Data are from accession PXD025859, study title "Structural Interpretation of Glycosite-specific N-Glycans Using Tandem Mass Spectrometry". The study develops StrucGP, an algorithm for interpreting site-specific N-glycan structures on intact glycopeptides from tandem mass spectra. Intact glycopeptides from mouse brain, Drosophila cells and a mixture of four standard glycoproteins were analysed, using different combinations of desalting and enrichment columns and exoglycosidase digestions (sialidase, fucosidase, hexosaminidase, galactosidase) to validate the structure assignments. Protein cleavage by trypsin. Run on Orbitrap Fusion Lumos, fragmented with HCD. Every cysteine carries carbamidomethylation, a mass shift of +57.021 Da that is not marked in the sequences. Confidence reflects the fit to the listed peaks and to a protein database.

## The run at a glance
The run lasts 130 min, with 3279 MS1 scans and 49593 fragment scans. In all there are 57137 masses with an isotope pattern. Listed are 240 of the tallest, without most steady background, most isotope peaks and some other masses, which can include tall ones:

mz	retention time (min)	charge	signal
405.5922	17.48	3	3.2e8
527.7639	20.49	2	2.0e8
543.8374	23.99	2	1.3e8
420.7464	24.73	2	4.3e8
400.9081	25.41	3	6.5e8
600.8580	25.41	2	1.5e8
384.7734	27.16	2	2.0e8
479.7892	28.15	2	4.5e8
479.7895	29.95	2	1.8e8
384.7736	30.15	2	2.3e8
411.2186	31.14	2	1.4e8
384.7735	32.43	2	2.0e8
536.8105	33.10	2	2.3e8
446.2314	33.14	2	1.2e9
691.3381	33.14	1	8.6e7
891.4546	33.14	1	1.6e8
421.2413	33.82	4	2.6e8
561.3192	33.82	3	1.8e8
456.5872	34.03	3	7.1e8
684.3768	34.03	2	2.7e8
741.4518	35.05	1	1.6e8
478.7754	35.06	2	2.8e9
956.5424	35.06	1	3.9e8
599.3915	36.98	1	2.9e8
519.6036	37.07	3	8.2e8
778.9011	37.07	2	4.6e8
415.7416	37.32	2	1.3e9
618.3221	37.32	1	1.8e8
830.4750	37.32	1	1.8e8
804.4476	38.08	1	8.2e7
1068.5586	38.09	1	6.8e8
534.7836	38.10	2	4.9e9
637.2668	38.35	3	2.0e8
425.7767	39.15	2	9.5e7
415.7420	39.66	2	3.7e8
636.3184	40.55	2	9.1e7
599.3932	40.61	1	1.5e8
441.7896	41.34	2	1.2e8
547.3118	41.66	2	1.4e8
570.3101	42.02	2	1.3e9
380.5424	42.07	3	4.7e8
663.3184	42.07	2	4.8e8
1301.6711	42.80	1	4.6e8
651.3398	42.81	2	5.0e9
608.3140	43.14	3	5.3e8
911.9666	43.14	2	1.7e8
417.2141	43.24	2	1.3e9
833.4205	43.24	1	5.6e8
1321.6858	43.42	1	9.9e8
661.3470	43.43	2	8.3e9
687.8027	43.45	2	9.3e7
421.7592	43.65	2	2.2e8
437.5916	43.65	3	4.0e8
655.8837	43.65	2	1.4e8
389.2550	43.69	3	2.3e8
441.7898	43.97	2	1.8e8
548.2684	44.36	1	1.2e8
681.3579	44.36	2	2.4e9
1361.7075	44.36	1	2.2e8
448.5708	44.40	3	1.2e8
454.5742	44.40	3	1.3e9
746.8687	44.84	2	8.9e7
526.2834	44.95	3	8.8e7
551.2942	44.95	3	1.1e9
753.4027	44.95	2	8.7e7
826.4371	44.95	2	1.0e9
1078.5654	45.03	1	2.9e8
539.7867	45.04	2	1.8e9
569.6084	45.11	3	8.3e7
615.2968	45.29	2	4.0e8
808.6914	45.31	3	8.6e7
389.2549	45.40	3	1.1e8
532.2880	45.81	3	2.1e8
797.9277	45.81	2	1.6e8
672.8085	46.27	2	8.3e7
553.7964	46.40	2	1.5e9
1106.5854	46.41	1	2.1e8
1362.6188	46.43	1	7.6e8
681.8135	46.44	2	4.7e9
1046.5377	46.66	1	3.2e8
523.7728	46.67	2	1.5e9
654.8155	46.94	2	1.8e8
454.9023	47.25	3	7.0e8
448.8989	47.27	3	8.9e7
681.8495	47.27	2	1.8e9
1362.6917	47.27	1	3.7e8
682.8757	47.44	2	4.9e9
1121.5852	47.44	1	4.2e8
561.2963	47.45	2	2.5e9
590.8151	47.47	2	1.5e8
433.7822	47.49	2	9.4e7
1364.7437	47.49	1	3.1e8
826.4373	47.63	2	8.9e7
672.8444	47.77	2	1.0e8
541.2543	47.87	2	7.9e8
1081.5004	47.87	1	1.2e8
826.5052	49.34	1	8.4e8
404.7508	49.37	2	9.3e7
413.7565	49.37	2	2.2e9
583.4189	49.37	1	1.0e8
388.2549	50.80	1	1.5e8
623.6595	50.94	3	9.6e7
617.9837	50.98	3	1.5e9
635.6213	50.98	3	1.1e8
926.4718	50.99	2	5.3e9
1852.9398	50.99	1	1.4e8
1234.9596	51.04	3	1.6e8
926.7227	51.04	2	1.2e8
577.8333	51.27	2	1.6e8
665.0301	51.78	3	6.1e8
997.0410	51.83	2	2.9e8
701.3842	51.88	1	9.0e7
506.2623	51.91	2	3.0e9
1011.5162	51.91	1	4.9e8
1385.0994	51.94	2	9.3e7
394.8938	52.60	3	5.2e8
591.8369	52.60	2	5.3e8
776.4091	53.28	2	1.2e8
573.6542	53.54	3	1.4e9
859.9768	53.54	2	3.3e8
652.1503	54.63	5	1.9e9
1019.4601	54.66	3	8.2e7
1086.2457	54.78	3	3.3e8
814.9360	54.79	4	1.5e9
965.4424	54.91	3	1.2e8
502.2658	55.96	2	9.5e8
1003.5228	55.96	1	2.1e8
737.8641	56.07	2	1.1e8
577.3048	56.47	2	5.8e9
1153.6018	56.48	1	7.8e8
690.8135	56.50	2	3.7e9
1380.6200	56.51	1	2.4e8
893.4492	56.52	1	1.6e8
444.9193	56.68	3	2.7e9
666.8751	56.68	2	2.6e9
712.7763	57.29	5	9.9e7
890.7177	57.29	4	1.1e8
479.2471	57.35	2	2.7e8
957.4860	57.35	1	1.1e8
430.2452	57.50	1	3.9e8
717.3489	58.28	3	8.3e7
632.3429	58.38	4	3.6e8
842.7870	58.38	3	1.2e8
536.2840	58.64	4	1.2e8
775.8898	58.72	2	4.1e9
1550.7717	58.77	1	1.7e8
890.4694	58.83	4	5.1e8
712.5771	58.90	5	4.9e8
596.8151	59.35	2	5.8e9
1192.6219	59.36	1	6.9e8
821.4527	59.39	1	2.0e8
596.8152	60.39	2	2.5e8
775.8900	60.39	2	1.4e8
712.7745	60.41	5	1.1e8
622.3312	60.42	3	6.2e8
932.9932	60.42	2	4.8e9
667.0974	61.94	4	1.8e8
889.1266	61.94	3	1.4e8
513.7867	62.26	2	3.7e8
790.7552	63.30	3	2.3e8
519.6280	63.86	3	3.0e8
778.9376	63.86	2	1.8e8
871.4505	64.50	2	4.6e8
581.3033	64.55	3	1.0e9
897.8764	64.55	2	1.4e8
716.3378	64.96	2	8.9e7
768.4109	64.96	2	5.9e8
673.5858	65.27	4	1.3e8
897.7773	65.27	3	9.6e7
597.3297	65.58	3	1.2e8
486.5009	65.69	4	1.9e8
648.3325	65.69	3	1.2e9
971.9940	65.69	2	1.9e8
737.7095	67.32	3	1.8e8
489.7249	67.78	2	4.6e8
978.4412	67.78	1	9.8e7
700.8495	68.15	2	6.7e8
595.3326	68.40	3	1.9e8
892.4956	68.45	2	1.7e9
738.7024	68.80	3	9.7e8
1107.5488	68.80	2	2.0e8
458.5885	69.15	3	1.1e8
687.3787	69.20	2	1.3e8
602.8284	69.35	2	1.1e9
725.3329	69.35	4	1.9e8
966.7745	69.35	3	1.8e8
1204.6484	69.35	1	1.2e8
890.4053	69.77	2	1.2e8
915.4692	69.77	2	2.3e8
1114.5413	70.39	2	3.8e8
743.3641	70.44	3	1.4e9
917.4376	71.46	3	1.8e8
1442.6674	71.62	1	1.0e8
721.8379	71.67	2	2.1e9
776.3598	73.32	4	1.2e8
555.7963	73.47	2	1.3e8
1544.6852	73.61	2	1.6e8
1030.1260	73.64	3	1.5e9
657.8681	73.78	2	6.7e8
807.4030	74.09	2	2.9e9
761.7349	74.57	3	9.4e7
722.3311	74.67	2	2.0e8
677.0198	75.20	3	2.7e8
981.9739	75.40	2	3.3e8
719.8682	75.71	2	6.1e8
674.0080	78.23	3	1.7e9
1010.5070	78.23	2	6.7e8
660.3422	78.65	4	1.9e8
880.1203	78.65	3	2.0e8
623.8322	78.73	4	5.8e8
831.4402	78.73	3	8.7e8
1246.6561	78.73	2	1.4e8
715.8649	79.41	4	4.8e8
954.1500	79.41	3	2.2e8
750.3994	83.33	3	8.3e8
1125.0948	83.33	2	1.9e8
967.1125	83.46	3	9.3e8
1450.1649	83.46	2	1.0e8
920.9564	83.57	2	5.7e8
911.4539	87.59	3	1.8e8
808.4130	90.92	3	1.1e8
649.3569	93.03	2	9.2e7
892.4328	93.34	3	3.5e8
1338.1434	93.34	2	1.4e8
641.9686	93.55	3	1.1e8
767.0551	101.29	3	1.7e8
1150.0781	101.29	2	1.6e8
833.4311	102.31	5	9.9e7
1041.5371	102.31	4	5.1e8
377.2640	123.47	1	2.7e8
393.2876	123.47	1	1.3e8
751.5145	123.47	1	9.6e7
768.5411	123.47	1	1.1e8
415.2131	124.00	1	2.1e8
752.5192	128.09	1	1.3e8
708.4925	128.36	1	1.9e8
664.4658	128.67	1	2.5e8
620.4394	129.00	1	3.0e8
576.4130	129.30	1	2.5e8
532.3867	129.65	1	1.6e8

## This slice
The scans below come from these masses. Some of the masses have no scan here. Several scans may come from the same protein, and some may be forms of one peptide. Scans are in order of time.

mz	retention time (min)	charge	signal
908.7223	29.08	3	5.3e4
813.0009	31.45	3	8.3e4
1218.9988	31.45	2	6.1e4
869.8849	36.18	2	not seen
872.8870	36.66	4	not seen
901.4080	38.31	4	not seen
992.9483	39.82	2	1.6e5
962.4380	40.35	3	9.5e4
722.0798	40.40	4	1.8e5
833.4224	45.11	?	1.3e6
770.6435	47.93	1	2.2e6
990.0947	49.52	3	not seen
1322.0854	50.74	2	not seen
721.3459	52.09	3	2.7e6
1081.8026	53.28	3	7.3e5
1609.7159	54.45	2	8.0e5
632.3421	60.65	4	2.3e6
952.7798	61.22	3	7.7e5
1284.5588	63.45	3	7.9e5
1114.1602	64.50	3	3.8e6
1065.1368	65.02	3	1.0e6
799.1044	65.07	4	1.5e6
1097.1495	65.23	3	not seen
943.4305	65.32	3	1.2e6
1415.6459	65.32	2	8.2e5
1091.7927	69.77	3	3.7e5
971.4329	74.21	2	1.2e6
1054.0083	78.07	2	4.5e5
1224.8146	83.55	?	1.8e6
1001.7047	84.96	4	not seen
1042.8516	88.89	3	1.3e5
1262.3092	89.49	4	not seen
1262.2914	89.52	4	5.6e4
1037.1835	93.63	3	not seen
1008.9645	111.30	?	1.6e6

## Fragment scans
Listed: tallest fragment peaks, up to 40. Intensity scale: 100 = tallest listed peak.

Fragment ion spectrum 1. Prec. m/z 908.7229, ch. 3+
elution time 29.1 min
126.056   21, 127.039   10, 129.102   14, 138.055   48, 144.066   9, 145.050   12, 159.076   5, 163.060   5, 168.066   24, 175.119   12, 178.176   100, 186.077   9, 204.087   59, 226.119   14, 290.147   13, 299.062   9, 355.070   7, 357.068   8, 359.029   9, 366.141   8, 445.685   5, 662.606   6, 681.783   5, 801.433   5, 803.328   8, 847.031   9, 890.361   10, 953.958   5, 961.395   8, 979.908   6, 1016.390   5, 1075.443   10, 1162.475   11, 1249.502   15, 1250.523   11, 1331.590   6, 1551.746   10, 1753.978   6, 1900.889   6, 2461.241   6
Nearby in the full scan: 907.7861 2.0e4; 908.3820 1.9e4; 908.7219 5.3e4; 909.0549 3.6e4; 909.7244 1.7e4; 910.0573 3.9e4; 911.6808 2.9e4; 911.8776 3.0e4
Peak annotations: 175.119 y(1) +R | 290.147 y(2) +D | 803.328 y(7) | 890.361 y(8) +S | 445.685 y(8)(2+) | 961.395 y(9) +A | 1075.443 y(10) +N | 1162.475 y(11) +S | 1249.502 y(12) +S | 681.783 b(13)(2+) | 979.908 y(19)-NH3(2+) | 159.076 a(2)
Peptide: GEPQYSSHSSSNTLSSNASSSHSDDR
Match confidence: 90%
Alternative assignments: none found
From: Signal-induced proliferation-associated 1-like protein 3 (Sipa1l3, G3X9J0)

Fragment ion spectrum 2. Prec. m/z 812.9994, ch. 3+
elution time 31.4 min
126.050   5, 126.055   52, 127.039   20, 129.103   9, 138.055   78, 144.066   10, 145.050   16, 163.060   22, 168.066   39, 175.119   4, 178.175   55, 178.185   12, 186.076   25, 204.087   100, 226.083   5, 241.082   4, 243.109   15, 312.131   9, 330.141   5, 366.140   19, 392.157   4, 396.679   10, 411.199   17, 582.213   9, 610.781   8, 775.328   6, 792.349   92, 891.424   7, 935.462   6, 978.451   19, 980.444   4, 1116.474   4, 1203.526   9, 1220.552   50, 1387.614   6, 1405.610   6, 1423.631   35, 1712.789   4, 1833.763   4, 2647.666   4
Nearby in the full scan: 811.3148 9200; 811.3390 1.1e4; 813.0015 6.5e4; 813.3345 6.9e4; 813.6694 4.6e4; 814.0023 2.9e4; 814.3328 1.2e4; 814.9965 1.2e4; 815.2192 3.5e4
Peak annotations: 175.119 y(1) +R | 582.213 y(4) +SCC | 792.349 y(6) +PL | 396.679 y(6)(2+) | 891.424 y(7) +V | 978.451 y(8) +S | 243.109 b(2) +NQ | 330.141 b(3) +S | 775.328 y(6)-NH3 | 226.083 b(2)-NH3 | 312.131 b(3)-H2O | 411.199 b(4)-H2O | 138.055 oxonium HexNAc fragment | 144.066 oxonium HexNAc fragment | 168.066 oxonium HexNAc-2H2O | 186.076 oxonium HexNAc-H2O | 204.087 oxonium HexNAc | 366.140 oxonium HexHexNAc | 610.781 Y0(2+) | 1220.552 Y0 | 1423.631 Y1
Peptide: N(HexNAc2Hex5)QSVPLSCCR
Match confidence: 90%
Alternative assignments: none found
From: Tetraspanin-3 (Tspan3, Q9QY33)

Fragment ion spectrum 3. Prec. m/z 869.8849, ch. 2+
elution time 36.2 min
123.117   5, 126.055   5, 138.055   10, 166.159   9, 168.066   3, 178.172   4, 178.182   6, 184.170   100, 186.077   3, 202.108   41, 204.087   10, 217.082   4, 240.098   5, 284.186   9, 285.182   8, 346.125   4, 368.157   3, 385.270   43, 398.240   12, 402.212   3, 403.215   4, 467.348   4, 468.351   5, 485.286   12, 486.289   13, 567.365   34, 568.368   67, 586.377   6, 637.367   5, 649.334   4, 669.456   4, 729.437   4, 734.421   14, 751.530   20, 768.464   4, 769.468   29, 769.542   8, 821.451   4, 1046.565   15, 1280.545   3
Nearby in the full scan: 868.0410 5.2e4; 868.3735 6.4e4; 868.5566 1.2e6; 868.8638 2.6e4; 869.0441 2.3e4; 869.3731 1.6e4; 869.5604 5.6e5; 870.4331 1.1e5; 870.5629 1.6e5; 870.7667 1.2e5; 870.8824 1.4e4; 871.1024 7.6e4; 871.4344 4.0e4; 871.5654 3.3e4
Peak annotations: 1280.545 y(12) | 217.082 b(2) +SE | 346.125 b(3) +E
Peptide: SEEISESESEETSAPK
Match confidence: 60%
Alternative assignments: other, 40%
From: Atrophin-1 (Atn1, O35126), if the peptide is right

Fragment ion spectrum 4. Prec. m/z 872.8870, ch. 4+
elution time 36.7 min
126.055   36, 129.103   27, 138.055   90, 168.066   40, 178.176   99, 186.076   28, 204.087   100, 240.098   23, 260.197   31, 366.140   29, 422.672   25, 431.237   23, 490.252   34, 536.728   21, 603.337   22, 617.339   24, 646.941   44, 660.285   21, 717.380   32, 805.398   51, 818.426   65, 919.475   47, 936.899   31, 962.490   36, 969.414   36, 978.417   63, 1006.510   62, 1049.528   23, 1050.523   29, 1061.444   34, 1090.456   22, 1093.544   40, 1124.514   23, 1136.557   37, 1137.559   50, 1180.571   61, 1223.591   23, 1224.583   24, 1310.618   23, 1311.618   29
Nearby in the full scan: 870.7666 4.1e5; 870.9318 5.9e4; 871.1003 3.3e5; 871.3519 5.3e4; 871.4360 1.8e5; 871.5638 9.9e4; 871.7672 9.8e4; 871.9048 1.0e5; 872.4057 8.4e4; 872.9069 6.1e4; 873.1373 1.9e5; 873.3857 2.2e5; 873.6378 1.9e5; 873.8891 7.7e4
Peak annotations: 260.197 y(2) +LK | 490.252 y(4) +DD | 603.337 y(5) +I | 717.380 y(6) +N | 818.426 y(7) +T | 919.475 y(8) +T | 1006.510 y(9) +S | 1093.544 y(10) +S | 1180.571 y(11) +S | 660.285 b(5) | 1090.456 b(9) | 936.899 b(17)(2+) | 129.103 y(1)-H2O | 240.098 b(2)-H2O | 422.672 b(7)-H2O(2+) | 536.728 b(9)-H2O(2+) | 978.417 b(18)-H2O(2+)
Peptide: EQHQHSDLDSNQTHSAGTM(ox)TSSSSTTNIDDLK
Match confidence: 90%
Alternative assignments: none found
From: Cytoskeleton-associated protein 5 (Ckap5, A2AGT5)

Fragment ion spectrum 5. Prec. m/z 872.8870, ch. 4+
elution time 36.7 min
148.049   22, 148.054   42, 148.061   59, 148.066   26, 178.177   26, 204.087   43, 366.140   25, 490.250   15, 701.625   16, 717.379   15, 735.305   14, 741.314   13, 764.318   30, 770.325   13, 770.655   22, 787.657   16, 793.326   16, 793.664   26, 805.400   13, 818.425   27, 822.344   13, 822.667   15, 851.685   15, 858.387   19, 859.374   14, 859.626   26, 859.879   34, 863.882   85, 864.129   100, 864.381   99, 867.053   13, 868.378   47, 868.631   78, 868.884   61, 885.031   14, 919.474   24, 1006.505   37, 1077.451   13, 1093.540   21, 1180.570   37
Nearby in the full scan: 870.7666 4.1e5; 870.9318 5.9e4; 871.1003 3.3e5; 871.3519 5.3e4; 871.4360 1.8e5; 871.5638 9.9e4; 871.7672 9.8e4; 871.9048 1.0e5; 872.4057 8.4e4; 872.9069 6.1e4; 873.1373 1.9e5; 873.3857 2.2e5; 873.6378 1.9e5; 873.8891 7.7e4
The same precursor as scan 4 and at about the same time. Shared peaks include scan 4's y(4), y(6), y(7), y(8), y(9), y(10) and y(11).
Peak annotations: 490.250 y(4) | 717.379 y(6) +NI | 818.425 y(7) +T | 919.474 y(8) +T | 1006.505 y(9) +S | 1093.540 y(10) +S | 1180.570 y(11) +S | 741.314 b(20)(3+) | 770.325 b(21)(3+) +S | 864.381 y(17)-NH3(2+) | 868.378 precursor-H2O(4+) | 868.631 precursor-NH3(4+) | 770.655 b(21)(3+) isotope | 868.884 precursor-NH3(4+) isotope
Peptide: EQHQHSDLDSNQTHSAGTM(ox)TSSSSTTNIDDLK
Match confidence: 90%
Alternative assignments: none found
From: Cytoskeleton-associated protein 5 (Ckap5, A2AGT5)

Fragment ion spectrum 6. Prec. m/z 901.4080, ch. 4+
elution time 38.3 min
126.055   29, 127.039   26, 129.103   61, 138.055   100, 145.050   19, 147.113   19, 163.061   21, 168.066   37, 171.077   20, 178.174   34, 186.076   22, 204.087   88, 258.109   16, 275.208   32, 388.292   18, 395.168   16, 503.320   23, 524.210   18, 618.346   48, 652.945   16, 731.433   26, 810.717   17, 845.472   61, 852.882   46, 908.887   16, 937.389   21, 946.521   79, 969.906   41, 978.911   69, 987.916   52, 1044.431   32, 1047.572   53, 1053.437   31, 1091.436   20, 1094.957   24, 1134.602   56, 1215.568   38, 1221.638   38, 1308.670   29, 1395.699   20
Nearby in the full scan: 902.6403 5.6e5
Peak annotations: 147.113 y(1) +K | 275.208 y(2) +K | 388.292 y(3) +L | 503.320 y(4) +D | 618.346 y(5) +D | 731.433 y(6) +I | 845.472 y(7) +N | 946.521 y(8) +T | 1047.572 y(9) +T | 1134.602 y(10) +S | 1221.638 y(11) +S | 1308.670 y(12) +S | 1395.699 y(13) +S | 258.109 b(2) +EQ | 395.168 b(3) +H | 524.210 b(4) +Q(deam) | 1091.436 b(9) | 908.887 b(16)(2+) | 937.389 b(17)(2+) +G | 987.916 b(18)(2+) +T | 1053.437 b(19)(2+) +M | 129.103 y(1)-H2O | 978.911 b(18)-H2O(2+) | 1044.431 b(19)-H2O(2+) | 1094.957 b(20)-H2O(2+)
Peptide: EQHQ(deam)HSDLDSNQTHSAGTMTSSSSTTNIDDLKK isolated at M+1
Match confidence: 75%
Alternative assignments: EQHQHSDLDSN(deam)QTHSAGTMTSSSSTTNIDDLKK isolated at M+1, 15%
From: Cytoskeleton-associated protein 5 (Ckap5, A2AGT5)

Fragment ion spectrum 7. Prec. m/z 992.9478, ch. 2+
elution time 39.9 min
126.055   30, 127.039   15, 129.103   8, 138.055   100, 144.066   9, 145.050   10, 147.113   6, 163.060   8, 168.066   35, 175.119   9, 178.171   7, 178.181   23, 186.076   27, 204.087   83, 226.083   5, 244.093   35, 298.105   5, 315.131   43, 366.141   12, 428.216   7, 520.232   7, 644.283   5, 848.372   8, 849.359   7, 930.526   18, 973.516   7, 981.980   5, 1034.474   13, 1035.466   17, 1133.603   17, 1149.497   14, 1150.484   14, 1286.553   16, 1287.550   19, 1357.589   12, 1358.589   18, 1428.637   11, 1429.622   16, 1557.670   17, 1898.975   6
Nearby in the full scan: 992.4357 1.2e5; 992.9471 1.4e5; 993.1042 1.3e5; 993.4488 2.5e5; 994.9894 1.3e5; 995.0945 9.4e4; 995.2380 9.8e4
Peak annotations: 175.119 y(1) +R | 520.232 y(4) +GQC | 848.372 y(7) +AQE | 1034.474 y(9) +SV | 1149.497 y(10) +D | 1286.553 y(11) +H | 1357.589 y(12) +A | 1428.637 y(13) +A | 1557.670 y(14) +Q(deam) | 244.093 b(2) +NE | 315.131 b(3) +A | 428.216 b(4) +I | 226.083 b(2)-H2O | 298.105 b(3)-NH3 | 1287.550 y(11) isotope | 1358.589 y(12) isotope
Peptide: NEAIQ(deam)AAHDSVAQEGQCR
Match confidence: 45%
Alternative assignments: NEAIQAAHDSVAQ(deam)EGQCR, 40%; other, 15%
Same sequence; the site is what is uncertain.
From: Ubiquitin carboxyl-terminal hydrolase isozyme L1 (Uchl1, Q9R0P9)

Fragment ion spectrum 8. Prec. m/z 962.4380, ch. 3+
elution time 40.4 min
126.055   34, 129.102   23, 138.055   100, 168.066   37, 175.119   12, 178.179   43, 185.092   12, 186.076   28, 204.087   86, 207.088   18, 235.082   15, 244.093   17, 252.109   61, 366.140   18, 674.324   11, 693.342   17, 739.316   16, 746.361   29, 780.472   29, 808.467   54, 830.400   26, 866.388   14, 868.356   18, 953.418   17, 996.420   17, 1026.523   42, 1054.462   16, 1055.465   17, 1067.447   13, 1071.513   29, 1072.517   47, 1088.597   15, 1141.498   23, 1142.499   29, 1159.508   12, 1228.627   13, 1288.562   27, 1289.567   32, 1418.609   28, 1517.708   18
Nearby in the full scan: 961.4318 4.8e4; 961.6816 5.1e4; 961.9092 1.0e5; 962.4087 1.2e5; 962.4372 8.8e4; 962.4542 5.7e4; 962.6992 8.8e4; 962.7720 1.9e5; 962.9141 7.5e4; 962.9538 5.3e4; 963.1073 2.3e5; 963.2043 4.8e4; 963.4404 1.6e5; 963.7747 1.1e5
Peak annotations: 693.342 y(6) | 830.400 y(7) +H | 1026.523 y(9) +PV | 1228.627 y(11) +TT | 1517.708 y(14) +SSD | 252.109 b(2) +HN | 739.316 b(6) | 868.356 b(7) +E | 996.420 b(8) +Q | 1067.447 b(9) +A | 129.102 y(1)-H2O | 235.082 b(2)-NH3
Peptide: HNPFNEEQAETASSDTTPVHTTSQEK
Match confidence: 90%
Alternative assignments: none found
From: Pleckstrin homology domain-containing family M member 2 (Plekhm2, Q80TQ5)

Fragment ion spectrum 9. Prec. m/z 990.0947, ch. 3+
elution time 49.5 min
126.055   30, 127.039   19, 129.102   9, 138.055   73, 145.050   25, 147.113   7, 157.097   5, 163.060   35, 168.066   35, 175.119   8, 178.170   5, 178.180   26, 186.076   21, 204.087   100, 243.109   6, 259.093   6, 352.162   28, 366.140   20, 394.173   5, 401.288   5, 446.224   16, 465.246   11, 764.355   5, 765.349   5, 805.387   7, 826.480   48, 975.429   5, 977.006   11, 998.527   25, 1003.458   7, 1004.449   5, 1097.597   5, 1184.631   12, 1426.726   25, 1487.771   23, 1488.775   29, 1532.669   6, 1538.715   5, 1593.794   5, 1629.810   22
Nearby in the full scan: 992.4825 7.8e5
Peak annotations: 175.119 y(1) +R | 401.288 y(3) +LI | 826.480 y(7) | 998.527 y(9) +GD | 1097.597 y(10) +V | 1184.631 y(11) +S | 243.109 b(2) +NQ | 138.055 oxonium HexNAc fragment | 168.066 oxonium HexNAc-2H2O | 186.076 oxonium HexNAc-H2O | 204.087 oxonium HexNAc | 366.140 oxonium HexHexNAc | 1426.726 Y0 | 1629.810 Y1 | 129.102 int. VG-CO | 157.097 int. VG
Peptide: N(HexNAc2Hex7)QSVGDPNVDLIR isolated at M+1
Match confidence: 90%
Alternative assignments: none found
From: Lysosome membrane protein 2 (Scarb2, O35114)

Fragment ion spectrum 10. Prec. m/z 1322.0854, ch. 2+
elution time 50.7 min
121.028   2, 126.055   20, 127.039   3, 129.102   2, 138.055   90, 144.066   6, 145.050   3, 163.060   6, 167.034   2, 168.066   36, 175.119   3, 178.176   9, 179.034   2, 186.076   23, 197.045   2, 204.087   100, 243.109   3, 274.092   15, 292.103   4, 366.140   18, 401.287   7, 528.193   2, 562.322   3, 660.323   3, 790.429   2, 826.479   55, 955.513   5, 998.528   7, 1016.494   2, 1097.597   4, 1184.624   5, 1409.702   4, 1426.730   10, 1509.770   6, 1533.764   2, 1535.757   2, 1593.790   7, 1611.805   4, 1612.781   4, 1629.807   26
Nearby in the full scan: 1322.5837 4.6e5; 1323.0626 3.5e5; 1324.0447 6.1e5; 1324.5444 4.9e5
Peak annotations: 175.119 y(1) +R | 401.287 y(3) +LI | 826.479 y(7) | 998.528 y(9) +GD | 1097.597 y(10) +V | 1184.624 y(11) +S | 243.109 b(2) +NQ | 138.055 oxonium HexNAc fragment | 144.066 oxonium HexNAc fragment | 168.066 oxonium HexNAc-2H2O | 186.076 oxonium HexNAc-H2O | 204.087 oxonium HexNAc | 366.140 oxonium HexHexNAc | 528.193 oxonium Hex2HexNAc | 1426.730 Y0 | 1629.807 Y1
Peptide: NQSVGDPNVDLIR carrying about 1216 Da of N-glycan of unsettled composition
Match confidence: 90%
Alternative assignments: none found
From: Lysosome membrane protein 2 (Scarb2, O35114)

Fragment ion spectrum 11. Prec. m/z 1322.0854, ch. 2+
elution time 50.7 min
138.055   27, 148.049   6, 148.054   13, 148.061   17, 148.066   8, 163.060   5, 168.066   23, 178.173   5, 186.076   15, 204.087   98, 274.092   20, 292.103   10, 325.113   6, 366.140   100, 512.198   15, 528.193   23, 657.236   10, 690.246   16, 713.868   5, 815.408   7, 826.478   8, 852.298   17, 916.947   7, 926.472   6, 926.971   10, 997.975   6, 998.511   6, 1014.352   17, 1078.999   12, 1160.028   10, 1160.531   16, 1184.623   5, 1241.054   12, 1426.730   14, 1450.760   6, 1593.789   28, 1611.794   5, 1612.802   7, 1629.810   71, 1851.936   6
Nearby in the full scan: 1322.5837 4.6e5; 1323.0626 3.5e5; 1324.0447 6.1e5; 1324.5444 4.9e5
Peak annotations: 826.478 y(7) | 998.511 y(9) +GD | 1184.623 y(11) +SV | 138.055 oxonium HexNAc fragment | 168.066 oxonium HexNAc-2H2O | 186.076 oxonium HexNAc-H2O | 204.087 oxonium HexNAc | 366.140 oxonium HexHexNAc | 528.193 oxonium Hex2HexNAc | 713.868 Y0(2+) | 815.408 Y1(2+) | 916.947 Y2(2+) | 997.975 Y3(2+) | 1078.999 Y4(2+) | 1160.028 Y5(2+) | 1426.730 Y0 | 1629.810 Y1 | 1160.531 Y5(2+) isotope
Peptide: NQSVGDPNVDLIR carrying about 1216 Da of N-glycan of unsettled composition
Match confidence: 90%
Alternative assignments: none found
From: Lysosome membrane protein 2 (Scarb2, O35114)

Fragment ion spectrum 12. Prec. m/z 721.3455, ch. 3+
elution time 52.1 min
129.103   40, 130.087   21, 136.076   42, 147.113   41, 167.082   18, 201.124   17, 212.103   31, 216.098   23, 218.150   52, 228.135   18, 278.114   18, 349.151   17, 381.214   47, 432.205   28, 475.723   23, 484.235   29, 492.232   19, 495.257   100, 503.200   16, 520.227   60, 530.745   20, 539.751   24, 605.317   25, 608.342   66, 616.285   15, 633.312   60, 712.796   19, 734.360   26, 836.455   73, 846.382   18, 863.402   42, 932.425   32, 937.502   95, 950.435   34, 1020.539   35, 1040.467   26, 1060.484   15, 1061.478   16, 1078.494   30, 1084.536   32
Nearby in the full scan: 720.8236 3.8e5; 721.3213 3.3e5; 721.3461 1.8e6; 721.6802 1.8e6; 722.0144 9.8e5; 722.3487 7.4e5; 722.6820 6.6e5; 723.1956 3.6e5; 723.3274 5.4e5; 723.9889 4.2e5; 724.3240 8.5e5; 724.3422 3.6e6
Peak annotations: 492.232 y(4) | 605.317 y(5) +I | 734.360 y(6) +E | 1078.494 y(9) +ENT | 539.751 y(9)(2+) | 932.425 y(8)-NH3 | 1060.484 y(9)-H2O | 1061.478 y(9)-NH3 | 530.745 y(9)-H2O(2+) | 846.382 y(15)-H2O(2+)
Peptide: LIPEEENTASENTEITSER
Match confidence: 60%
Alternative assignments: other, 40%
From: Remodeling and spacing factor 1 (RSF1, A0AAA9T3P5, Bos taurus), if the peptide is right

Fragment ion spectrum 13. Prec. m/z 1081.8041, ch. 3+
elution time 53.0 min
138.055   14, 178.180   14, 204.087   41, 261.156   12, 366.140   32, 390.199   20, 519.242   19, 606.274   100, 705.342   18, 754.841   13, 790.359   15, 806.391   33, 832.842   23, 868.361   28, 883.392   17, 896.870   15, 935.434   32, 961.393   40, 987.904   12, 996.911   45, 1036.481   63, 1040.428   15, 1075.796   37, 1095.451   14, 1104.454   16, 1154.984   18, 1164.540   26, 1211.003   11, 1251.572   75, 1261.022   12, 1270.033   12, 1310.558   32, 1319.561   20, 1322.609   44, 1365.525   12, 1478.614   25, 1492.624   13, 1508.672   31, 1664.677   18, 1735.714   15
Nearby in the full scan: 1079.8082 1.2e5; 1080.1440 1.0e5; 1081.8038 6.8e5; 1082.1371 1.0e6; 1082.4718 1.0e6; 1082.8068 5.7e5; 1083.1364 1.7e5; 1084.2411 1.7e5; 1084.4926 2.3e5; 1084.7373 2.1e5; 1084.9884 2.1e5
Peak annotations: 261.156 y(2) +NK | 390.199 y(3) +E | 519.242 y(4) +E | 606.274 y(5) +S | 705.342 y(6) +V | 806.391 y(7) +T | 935.434 y(8) +E | 1036.481 y(9) +T | 1164.540 y(10) +Q | 1251.572 y(11) +S | 1322.609 y(12) +A | 1508.672 y(14) +GE | 754.841 y(14)(2+) | 790.359 y(15)(2+) +A | 883.392 y(17)(2+) +GE | 1365.525 b(11) | 1478.614 b(12) +L | 1664.677 b(14) +GE | 832.842 b(14)(2+) | 1735.714 b(15) +A | 868.361 b(15)(2+) | 896.870 b(16)(2+) +G | 961.393 b(17)(2+) +E | 996.911 b(18)(2+) +A | 1040.428 b(19)(2+) +S | 1104.454 b(20)(2+) +Q | 1154.984 b(21)(2+) +T | 1270.033 b(23)(2+) +ET | 1319.561 b(24)(2+) +V | 987.904 b(18)-H2O(2+) | 1095.451 b(20)-H2O(2+) | 1261.022 b(23)-H2O(2+) | 1310.558 b(24)-H2O(2+) | 1075.796 precursor-H2O(3+)
Peptide: ETTYMEQSHEELGEAGEASQTETVSEENK
Match confidence: 99%
Alternative assignments: none found
From: Oxysterol-binding protein-related protein 8 (Osbpl8, B9EJ86)

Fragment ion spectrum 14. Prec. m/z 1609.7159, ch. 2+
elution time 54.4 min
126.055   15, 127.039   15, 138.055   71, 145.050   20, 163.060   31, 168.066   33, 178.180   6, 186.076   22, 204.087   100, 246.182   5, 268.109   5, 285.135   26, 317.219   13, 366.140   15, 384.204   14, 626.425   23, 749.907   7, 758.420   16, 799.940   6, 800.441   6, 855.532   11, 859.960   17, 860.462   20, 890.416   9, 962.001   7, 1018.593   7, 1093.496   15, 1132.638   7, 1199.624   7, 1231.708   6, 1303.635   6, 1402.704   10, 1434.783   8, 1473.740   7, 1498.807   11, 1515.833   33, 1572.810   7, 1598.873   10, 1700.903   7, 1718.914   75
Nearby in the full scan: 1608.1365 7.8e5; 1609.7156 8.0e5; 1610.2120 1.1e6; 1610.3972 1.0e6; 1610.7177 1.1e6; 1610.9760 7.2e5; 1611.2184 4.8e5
Peak annotations: 246.182 y(2) +VK | 317.219 y(3) +A | 626.425 y(6) +PLV | 855.532 y(8) +TQ | 1018.593 y(9) +Y | 1132.638 y(10) +N | 1231.708 y(11) +V | 285.135 b(2) +FH | 384.204 b(3) +V | 890.416 b(7) | 1199.624 b(10) +PLV | 138.055 oxonium HexNAc fragment | 168.066 oxonium HexNAc-2H2O | 186.076 oxonium HexNAc-H2O | 204.087 oxonium HexNAc | 366.140 oxonium HexHexNAc | 758.420 Y0(2+) | 859.960 Y1(2+) | 1515.833 Y0 | 1718.914 Y1 | 860.462 Y1(2+) isotope
Peptide: FHVN(HexNAc2Hex8)YTQPLVAVK
Match confidence: 90%
Alternative assignments: none found
From: Sodium/potassium-transporting ATPase subunit beta-2 (Atp1b2, P14231)

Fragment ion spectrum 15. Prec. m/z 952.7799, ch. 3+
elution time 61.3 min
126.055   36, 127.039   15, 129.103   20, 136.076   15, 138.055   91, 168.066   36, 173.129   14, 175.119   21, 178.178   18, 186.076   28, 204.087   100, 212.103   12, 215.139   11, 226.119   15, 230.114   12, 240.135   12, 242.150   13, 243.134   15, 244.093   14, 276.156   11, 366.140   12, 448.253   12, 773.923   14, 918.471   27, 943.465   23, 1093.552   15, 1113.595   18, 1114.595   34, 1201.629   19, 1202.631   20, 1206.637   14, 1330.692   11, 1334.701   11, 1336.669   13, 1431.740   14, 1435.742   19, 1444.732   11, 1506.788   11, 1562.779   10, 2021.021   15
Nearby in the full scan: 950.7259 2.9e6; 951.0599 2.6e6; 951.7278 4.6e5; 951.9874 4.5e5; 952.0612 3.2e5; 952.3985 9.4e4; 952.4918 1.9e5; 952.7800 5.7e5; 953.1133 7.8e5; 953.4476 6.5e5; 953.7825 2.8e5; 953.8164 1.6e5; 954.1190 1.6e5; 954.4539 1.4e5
Peak annotations: none made
Peptide: unidentified

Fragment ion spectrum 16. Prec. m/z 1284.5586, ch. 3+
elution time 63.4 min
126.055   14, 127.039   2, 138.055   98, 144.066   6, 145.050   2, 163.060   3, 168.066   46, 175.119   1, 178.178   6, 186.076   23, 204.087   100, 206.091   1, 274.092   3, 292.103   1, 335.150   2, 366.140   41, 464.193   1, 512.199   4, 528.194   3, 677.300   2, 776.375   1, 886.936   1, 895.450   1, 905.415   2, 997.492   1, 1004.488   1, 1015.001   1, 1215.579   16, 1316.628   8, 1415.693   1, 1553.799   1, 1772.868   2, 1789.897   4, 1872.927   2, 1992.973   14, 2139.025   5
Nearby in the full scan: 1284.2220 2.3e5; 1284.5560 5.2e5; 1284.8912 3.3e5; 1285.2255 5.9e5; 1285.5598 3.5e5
Peak annotations: 175.119 y(1) +R | 335.150 y(2) +C | 464.193 y(3) +E | 677.300 y(5) +NV | 776.375 y(6) +V | 905.415 y(7) +E | 1004.488 y(8) +V | 1215.579 y(10) +PN | 1316.628 y(11) +T | 1415.693 y(12) +V | 997.492 b(9)-NH3 | 138.055 oxonium HexNAc fragment | 144.066 oxonium HexNAc fragment | 168.066 oxonium HexNAc-2H2O | 186.076 oxonium HexNAc-H2O | 204.087 oxonium HexNAc | 366.140 oxonium HexHexNAc | 512.199 oxonium HexHexNAcFuc | 528.194 oxonium Hex2HexNAc | 895.450 Y0(2+) | 1789.897 Y0 | 1992.973 Y1 | 2139.025 Y1+Fuc
Peptide: FLNVTPNVEVNVECR with an N-glycan of about 2061 Da, composition not settled, taking the precursor as the M+1 isotope peak
Match confidence: 90%
Alternative assignments: none found
From: Sodium/potassium-transporting ATPase subunit beta-2 (Atp1b2, P14231)

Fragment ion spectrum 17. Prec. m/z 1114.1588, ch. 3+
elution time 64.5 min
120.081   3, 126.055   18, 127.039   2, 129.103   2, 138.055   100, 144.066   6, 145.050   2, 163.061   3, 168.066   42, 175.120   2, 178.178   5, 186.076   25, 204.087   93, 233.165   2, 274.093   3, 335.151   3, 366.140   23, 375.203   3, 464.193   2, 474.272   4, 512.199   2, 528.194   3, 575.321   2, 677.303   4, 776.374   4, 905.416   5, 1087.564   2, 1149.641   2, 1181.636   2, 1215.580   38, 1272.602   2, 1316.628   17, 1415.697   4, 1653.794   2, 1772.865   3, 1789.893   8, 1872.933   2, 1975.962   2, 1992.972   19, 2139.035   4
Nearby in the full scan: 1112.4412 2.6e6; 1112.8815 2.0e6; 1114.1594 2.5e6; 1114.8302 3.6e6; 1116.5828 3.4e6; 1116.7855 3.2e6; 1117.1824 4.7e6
Peak annotations: 175.120 y(1) +R | 335.151 y(2) +C | 464.193 y(3) +E | 677.303 y(5) +NV | 776.374 y(6) +V | 905.416 y(7) +E | 1215.580 y(10) +PNV | 1316.628 y(11) +T | 1415.697 y(12) +V | 375.203 b(3) +FLN | 474.272 b(4) +V | 575.321 b(5) +T | 233.165 a(2) | 138.055 oxonium HexNAc fragment | 144.066 oxonium HexNAc fragment | 168.066 oxonium HexNAc-2H2O | 186.076 oxonium HexNAc-H2O | 204.087 oxonium HexNAc | 366.140 oxonium HexHexNAc | 512.199 oxonium HexHexNAcFuc | 528.194 oxonium Hex2HexNAc | 1789.893 Y0 | 1992.972 Y1 | 2139.035 Y1+Fuc | 120.081 immonium F
Peptide: FLNVTPNVEVNVECR, glycosylated (about 1550 Da of glycan, composition uncertain), taking the precursor as the M+1 isotope peak
Match confidence: 90%
Alternative assignments: none found
From: Sodium/potassium-transporting ATPase subunit beta-2 (Atp1b2, P14231)

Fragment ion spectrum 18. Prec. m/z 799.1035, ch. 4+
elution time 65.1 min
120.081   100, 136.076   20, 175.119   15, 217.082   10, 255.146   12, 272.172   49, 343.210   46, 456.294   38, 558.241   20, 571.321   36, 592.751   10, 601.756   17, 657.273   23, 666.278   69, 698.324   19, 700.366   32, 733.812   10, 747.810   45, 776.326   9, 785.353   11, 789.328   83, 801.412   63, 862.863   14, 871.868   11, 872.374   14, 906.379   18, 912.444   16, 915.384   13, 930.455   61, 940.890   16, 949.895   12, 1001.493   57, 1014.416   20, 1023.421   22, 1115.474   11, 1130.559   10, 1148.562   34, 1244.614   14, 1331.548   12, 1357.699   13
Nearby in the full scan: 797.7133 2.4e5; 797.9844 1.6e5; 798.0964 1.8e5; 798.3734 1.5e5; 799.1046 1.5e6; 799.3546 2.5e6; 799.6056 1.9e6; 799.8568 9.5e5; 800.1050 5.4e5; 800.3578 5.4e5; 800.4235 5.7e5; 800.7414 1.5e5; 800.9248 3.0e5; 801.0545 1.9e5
Peak annotations: 175.119 y(1) +R | 272.172 y(2) +P | 343.210 y(3) +A | 456.294 y(4) +I | 571.321 y(5) +D | 700.366 y(6) +E | 801.412 y(7) +T | 930.455 y(8) +E | 1001.493 y(9) +A | 1148.562 y(10) +F | 698.324 b(6) | 785.353 b(7) +S | 1115.474 b(10) +SNE | 558.241 b(10)(2+) | 601.756 b(11)(2+) +S | 1331.548 b(12) +E | 666.278 b(12)(2+) | 747.810 b(13)(2+) +Y | 871.868 b(15)(2+) +TF | 915.384 b(16)(2+) +S | 1023.421 b(18)(2+) +SE | 255.146 y(2)-NH3 | 912.444 y(8)-H2O | 1130.559 y(10)-H2O | 592.751 b(11)-H2O(2+) | 657.273 b(12)-H2O(2+) | 789.328 b(14)-H2O(2+) | 862.863 b(15)-H2O(2+) | 906.379 b(16)-H2O(2+) | 949.895 b(17)-H2O(2+) | 1014.416 b(18)-H2O(2+) | 217.082 int. TD | 120.081 immonium F | 136.076 immonium Y | 872.374 b(15)(2+) isotope
Peptide: RTDSTHSSNESEYTFSSEFAETEDIAPR
Match confidence: 99%
Alternative assignments: none found
From: Unconventional myosin-Va (Myo5a, Q99104)

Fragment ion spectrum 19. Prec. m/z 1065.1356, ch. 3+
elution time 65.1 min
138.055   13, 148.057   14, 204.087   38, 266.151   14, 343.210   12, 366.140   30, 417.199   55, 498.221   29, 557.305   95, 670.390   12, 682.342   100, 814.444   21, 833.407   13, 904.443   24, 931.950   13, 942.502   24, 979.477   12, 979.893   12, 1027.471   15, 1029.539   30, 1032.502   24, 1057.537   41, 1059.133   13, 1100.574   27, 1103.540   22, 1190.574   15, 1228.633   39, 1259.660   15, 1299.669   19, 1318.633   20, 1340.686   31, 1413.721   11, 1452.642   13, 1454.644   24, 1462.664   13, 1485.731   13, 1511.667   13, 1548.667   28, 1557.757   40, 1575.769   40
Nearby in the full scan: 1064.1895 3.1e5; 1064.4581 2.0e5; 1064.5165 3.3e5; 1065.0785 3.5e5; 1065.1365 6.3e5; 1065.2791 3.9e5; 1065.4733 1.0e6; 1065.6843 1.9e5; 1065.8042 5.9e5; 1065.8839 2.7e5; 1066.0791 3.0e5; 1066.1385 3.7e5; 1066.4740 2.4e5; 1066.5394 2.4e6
Peak annotations: 343.210 y(3) +APR | 682.342 y(6)-H2O | 1059.133 precursor-H2O(3+)
Peptide: RTDSTHSSNESEYTFSSEFAETEDIAPR
Match confidence: 60%
Alternative assignments: other, 40%
From: Unconventional myosin-Va (Myo5a, Q99104), if the peptide is right

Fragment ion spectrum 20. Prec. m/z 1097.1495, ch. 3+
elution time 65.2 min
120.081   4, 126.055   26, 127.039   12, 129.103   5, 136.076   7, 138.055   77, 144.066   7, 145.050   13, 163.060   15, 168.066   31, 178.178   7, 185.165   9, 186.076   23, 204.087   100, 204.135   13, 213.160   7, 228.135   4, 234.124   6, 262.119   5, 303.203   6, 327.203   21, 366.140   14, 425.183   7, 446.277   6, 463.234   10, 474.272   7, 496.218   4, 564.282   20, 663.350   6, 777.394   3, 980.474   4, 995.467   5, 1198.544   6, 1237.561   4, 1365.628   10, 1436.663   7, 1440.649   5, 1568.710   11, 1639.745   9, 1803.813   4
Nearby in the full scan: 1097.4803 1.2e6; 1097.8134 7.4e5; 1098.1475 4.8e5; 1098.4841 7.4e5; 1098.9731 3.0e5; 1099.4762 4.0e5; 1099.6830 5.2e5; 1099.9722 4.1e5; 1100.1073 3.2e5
Peak annotations: none made
Peptide: unidentified

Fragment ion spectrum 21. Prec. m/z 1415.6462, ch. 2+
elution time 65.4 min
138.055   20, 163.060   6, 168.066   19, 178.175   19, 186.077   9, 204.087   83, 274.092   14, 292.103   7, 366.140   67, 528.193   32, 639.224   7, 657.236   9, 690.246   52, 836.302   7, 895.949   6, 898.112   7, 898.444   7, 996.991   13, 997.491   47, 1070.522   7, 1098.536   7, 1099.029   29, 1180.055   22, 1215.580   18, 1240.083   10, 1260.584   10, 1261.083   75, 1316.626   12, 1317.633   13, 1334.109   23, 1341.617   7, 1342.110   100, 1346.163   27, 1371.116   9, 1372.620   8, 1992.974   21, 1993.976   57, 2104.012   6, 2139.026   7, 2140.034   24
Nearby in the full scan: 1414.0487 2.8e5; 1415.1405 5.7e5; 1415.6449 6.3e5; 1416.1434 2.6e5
Peak annotations: none made
Peptide: none found

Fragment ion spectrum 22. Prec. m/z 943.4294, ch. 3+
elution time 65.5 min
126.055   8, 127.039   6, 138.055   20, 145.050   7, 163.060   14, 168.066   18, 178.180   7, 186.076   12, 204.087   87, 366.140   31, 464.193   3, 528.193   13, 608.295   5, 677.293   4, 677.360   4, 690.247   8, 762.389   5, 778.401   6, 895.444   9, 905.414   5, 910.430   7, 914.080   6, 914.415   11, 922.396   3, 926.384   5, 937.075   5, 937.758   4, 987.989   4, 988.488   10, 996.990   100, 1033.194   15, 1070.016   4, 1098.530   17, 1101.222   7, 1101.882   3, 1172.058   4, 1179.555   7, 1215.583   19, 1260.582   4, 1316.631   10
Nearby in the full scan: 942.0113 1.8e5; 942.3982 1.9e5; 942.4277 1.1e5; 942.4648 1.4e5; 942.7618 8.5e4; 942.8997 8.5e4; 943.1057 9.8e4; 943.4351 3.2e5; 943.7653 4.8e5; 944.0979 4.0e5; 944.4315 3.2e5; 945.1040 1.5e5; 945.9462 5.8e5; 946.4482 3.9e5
Peak annotations: 464.193 y(3) +ECR | 905.414 y(7) | 1215.583 y(10) +PNV | 608.295 y(10)(2+) | 1316.631 y(11) +T | 138.055 oxonium HexNAc fragment | 168.066 oxonium HexNAc-2H2O | 186.076 oxonium HexNAc-H2O | 204.087 oxonium HexNAc | 366.140 oxonium HexHexNAc | 528.193 oxonium Hex2HexNAc | 895.444 Y0(2+) | 996.990 Y1(2+) | 1070.016 Y1+Fuc(2+) | 1098.530 Y2(2+) | 1179.555 Y3(2+) | 1260.582 Y4(2+)
Peptide: FLN(HexNAc2Hex3Fuc1)VTPNVEVNVECR
Match confidence: 90%
Alternative assignments: none found
From: Sodium/potassium-transporting ATPase subunit beta-2 (Atp1b2, P14231)

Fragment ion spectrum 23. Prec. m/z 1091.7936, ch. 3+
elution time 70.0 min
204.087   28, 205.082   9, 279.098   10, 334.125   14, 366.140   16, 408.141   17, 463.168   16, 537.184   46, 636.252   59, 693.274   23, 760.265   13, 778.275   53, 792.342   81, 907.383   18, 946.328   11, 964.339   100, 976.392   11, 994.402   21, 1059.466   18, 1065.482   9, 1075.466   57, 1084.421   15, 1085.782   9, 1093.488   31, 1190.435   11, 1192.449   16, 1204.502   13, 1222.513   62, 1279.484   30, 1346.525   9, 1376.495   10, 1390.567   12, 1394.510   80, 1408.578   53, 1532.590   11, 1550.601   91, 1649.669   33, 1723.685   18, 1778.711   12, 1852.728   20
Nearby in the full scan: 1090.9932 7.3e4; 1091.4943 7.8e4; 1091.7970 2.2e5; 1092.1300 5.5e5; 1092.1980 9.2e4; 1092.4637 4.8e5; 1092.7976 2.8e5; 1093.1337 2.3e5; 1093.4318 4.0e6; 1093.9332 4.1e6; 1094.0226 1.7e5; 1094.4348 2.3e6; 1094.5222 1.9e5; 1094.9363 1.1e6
Peak annotations: none made
Peptide: unidentified

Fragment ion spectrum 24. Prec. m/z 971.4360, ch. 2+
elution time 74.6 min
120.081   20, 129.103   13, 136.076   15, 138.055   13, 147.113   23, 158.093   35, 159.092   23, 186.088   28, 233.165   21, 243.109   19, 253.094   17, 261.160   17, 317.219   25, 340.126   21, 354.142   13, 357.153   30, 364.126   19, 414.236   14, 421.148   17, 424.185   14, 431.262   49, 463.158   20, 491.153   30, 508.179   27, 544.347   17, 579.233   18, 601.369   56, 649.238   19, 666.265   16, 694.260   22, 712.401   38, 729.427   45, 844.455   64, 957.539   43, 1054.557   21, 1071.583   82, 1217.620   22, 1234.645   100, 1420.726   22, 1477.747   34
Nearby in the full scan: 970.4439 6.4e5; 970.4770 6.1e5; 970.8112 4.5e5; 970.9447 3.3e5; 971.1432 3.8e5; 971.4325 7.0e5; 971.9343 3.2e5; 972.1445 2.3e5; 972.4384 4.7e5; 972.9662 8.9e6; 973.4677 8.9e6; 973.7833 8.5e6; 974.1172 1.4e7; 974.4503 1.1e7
Peak annotations: 147.113 y(1) +K | 261.160 b(2) +FL | 129.103 y(1)-H2O | 233.165 a(2) | 120.081 immonium F | 159.092 immonium W
Peptide: FLELACDSQEDVDSWK
Match confidence: 60%
Alternative assignments: other, 40%
From: Dynamin-3 (Dnm3, Q8BZ98), if the peptide is right

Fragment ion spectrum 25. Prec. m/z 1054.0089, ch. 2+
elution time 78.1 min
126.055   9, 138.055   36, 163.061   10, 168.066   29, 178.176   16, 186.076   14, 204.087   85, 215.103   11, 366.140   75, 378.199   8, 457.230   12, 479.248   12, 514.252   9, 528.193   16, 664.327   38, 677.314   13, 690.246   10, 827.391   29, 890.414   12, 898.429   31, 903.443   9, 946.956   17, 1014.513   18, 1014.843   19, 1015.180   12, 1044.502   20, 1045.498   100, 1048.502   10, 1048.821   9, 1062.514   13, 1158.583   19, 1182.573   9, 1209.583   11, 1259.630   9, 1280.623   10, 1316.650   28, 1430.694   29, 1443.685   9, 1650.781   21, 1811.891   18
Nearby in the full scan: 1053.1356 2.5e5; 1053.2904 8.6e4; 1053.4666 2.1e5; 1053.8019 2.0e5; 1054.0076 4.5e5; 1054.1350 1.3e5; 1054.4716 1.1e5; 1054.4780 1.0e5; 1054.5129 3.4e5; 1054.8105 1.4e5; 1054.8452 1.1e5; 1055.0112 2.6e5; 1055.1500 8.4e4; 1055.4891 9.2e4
Peak annotations: 378.199 y(4) | 479.248 y(5) +T | 664.327 y(7) +GQ | 827.391 y(8) +Y | 898.429 y(9) +A | 1045.498 y(10) +F | 1158.583 y(11) +I | 1259.630 y(12) +T | 1316.650 y(13) +G | 1430.694 y(14) +N | 1650.781 y(16) +GY | 890.414 y(17)(2+) +E | 946.956 y(18)(2+) +L | 215.103 b(2) +DV | 457.230 b(4) +LE | 514.252 b(5) +G | 677.314 b(6) +Y | 1062.514 b(10) | 1209.583 b(11) +F | 1280.623 b(12) +A | 1443.685 b(13) +Y | 1044.502 b(10)-H2O
Peptide: DVLEGYNGTIFAYGQTSSGK
Match confidence: 99%
Alternative assignments: none found
From: Kinesin-1 heavy chain (Kif5b, Q61768) (or a close relative)

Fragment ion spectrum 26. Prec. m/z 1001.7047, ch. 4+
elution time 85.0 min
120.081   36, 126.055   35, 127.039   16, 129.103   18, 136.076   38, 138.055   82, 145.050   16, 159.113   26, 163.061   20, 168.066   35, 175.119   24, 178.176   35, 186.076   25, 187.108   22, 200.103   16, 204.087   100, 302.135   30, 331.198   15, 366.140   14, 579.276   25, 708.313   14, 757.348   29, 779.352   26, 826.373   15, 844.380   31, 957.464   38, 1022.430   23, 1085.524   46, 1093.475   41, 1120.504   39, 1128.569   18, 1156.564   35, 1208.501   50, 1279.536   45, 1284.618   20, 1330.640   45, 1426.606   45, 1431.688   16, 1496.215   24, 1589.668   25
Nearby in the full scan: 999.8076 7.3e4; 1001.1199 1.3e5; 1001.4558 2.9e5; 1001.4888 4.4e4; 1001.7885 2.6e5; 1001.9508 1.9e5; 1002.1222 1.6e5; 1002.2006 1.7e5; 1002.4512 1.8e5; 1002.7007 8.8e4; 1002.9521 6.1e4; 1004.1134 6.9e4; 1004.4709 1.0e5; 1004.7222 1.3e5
Peak annotations: none made
Peptide: none found

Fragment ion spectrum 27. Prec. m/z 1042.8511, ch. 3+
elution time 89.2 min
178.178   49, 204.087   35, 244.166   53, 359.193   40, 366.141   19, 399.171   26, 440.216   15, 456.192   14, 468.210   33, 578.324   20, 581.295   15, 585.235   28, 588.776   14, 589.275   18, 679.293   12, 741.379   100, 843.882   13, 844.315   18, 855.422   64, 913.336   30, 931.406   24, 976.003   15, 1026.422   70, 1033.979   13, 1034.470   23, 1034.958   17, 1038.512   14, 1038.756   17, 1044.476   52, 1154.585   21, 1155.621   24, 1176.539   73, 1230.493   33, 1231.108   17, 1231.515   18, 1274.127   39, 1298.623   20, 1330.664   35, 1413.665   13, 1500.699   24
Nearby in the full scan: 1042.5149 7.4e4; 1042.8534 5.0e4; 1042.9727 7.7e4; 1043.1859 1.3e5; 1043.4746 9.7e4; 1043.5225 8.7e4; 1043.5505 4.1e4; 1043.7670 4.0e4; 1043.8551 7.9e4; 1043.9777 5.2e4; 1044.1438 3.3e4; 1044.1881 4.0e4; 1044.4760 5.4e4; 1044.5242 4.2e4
Peak annotations: 679.293 y(5) | 1176.539 y(10) | 588.776 y(10)(2+) | 931.406 b(8) | 589.275 y(10)(2+) isotope
Peptide: EEVPEEAFPGAAAPLLTQVPTVEAPEM(ox)MR isolated at M+1
Match confidence: 20%
Alternative assignments: EEVPEEAFPGAAAPLLTQVPTVEAPEMM(ox)R isolated at M+1, 15%; other, 65%
Same sequence; the site is what is uncertain.
From: Bcl-2-like protein 13 (Bcl2l13, P59017), if the peptide is right

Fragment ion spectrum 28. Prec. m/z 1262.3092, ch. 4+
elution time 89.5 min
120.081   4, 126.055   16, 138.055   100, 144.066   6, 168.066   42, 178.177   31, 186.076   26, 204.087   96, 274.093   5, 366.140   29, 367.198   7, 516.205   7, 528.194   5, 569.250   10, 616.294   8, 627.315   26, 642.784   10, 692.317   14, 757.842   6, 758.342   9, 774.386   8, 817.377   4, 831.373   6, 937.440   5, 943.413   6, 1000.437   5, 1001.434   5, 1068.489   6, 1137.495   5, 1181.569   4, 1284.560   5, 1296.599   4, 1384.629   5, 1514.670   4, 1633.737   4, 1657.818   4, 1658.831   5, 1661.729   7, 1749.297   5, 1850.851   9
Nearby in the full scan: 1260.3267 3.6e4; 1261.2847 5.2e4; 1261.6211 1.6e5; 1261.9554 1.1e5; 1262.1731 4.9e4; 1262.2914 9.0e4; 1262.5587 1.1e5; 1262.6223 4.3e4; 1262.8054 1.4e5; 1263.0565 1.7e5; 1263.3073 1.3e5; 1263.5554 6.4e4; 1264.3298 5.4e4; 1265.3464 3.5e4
Peak annotations: none made
Peptide: unassigned

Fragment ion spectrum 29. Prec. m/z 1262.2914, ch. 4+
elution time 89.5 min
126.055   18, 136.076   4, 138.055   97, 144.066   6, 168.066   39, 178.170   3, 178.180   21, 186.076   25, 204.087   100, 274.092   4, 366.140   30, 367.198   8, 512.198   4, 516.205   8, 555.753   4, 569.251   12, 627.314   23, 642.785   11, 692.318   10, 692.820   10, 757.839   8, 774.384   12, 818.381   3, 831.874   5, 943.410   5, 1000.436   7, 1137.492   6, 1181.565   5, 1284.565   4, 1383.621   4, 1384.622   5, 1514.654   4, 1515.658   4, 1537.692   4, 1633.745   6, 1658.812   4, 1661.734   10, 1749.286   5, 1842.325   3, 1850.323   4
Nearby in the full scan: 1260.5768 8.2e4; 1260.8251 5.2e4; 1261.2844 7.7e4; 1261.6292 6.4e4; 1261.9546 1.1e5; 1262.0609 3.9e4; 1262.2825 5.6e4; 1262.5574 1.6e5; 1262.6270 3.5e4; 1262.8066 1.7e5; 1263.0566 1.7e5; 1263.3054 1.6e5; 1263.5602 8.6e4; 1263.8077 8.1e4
Peak annotations: none made
Peptide: unassigned

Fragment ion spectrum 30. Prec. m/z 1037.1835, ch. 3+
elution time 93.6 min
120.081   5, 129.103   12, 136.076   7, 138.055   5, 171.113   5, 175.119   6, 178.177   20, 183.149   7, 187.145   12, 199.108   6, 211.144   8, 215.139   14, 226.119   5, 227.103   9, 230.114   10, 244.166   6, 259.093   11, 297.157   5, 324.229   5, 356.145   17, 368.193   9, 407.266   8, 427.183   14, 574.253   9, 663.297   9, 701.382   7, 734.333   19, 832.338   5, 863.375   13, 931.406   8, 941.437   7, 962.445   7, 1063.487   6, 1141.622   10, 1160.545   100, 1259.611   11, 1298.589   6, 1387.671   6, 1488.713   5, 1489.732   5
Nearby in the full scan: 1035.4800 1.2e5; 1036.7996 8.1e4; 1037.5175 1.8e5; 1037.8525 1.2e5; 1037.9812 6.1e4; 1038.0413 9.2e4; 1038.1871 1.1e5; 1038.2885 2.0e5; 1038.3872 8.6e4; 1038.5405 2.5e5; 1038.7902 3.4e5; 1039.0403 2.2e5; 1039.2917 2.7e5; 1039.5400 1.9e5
Peak annotations: 175.119 y(1) +R | 663.297 y(5) | 734.333 y(6) +A | 863.375 y(7) +E | 962.445 y(8) +V | 1063.487 y(9) +T | 1160.545 y(10) +P | 1259.611 y(11) +V | 1387.671 y(12) +Q | 1488.713 y(13) +T | 259.093 b(2) +EE | 931.406 b(8) | 1298.589 b(13) | 171.113 int. PT-CO | 183.149 int. PL-CO | 187.145 int. LT-CO | 199.108 int. PT | 211.144 int. PL | 215.139 int. LT | 226.119 int. PGA | 227.103 int. PE | 230.114 int. TQ | 297.157 int. PGAA | 324.229 int. PLL | 356.145 int. PEE | 368.193 int. PGAAA | 427.183 int. PEEA | 574.253 int. PEEAF | 120.081 immonium F
Peptide: EEVPEEAFPGAAAPLLTQVPTVEAPEMMR
Match confidence: 90%
Alternative assignments: none found
From: Bcl-2-like protein 13 (Bcl2l13, P59017)

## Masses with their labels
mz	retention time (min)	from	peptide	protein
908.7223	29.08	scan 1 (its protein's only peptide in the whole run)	GEPQYSSHSSSNTLSSNASSSHSDDR	Sipa1l3 (rests on one peptide)
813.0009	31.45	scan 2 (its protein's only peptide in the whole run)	N(HexNAc2Hex5)QSVPLSCCR	Tspan3 (rests on one peptide)
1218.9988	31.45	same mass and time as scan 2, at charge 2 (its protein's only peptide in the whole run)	N(HexNAc2Hex5)QSVPLSCCR	Tspan3 (rests on one peptide)
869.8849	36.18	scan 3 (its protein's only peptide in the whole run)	SEEISESESEETSAPK (uncertain)	Atn1, if the peptide is right (rests on one peptide)
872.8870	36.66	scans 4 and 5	EQHQHSDLDSNQTHSAGTM(ox)TSSSSTTNIDDLK	Ckap5
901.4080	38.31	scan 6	EQHQ(deam)HSDLDSNQTHSAGTMTSSSSTTNIDDLKK isolated at M+1 (uncertain)	Ckap5
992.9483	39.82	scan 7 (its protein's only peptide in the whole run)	NEAIQ(deam)AAHDSVAQEGQCR (site uncertain)	Uchl1 (rests on one peptide)
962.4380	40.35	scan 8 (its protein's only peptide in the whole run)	HNPFNEEQAETASSDTTPVHTTSQEK	Plekhm2 (rests on one peptide)
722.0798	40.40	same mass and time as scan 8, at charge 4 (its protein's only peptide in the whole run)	HNPFNEEQAETASSDTTPVHTTSQEK	Plekhm2 (rests on one peptide)
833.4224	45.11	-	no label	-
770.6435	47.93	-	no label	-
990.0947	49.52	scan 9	N(HexNAc2Hex7)QSVGDPNVDLIR isolated at M+1	Scarb2
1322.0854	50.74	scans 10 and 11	NQSVGDPNVDLIR with an N-glycan of about 1216 Da, composition not settled	Scarb2
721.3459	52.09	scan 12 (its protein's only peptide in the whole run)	LIPEEENTASENTEITSER (uncertain)	RSF1, if the peptide is right (rests on one peptide)
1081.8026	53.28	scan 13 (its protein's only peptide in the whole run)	ETTYMEQSHEELGEAGEASQTETVSEENK	Osbpl8 (rests on one peptide)
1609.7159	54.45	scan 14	FHVN(HexNAc2Hex8)YTQPLVAVK	Atp1b2
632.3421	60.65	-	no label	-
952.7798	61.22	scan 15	no label	-
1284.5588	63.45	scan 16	FLNVTPNVEVNVECR with an N-glycan of about 2061 Da, composition not settled, taking the precursor as the M+1 isotope peak	Atp1b2
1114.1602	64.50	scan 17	FLNVTPNVEVNVECR carrying about 1550 Da of N-glycan of unsettled composition, taking the precursor as the M+1 isotope peak	Atp1b2
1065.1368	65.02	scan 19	RTDSTHSSNESEYTFSSEFAETEDIAPR (uncertain)	Myo5a, if the peptide is right
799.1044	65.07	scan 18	RTDSTHSSNESEYTFSSEFAETEDIAPR	Myo5a
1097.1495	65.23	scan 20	no label	-
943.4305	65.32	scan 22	FLN(HexNAc2Hex3Fuc1)VTPNVEVNVECR	Atp1b2
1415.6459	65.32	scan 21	no label	-
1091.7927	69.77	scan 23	no label	-
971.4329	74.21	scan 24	FLELACDSQEDVDSWK (uncertain)	Dnm3, if the peptide is right
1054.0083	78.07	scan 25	DVLEGYNGTIFAYGQTSSGK	Kif5b (or a close relative)
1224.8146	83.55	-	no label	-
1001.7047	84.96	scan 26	no label	-
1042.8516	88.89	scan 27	EEVPEEAFPGAAAPLLTQVPTVEAPEM(ox)MR isolated at M+1 (only a guess)	Bcl2l13, if the peptide is right
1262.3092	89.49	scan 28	no label	-
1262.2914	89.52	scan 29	no label	-
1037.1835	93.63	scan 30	EEVPEEAFPGAAAPLLTQVPTVEAPEMMR	Bcl2l13
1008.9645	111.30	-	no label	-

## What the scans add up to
- Scans 4, 5 and 6: 2 peptides of Cytoskeleton-associated protein 5 (Ckap5, A2AGT5). These scans cover residues 1990-2022 of its 2032 residues.
- Scans 14, 16, 17 and 22: 2 peptides of Sodium/potassium-transporting ATPase subunit beta-2 (Atp1b2, P14231). These scans cover residues 235-262 of its 290 residues.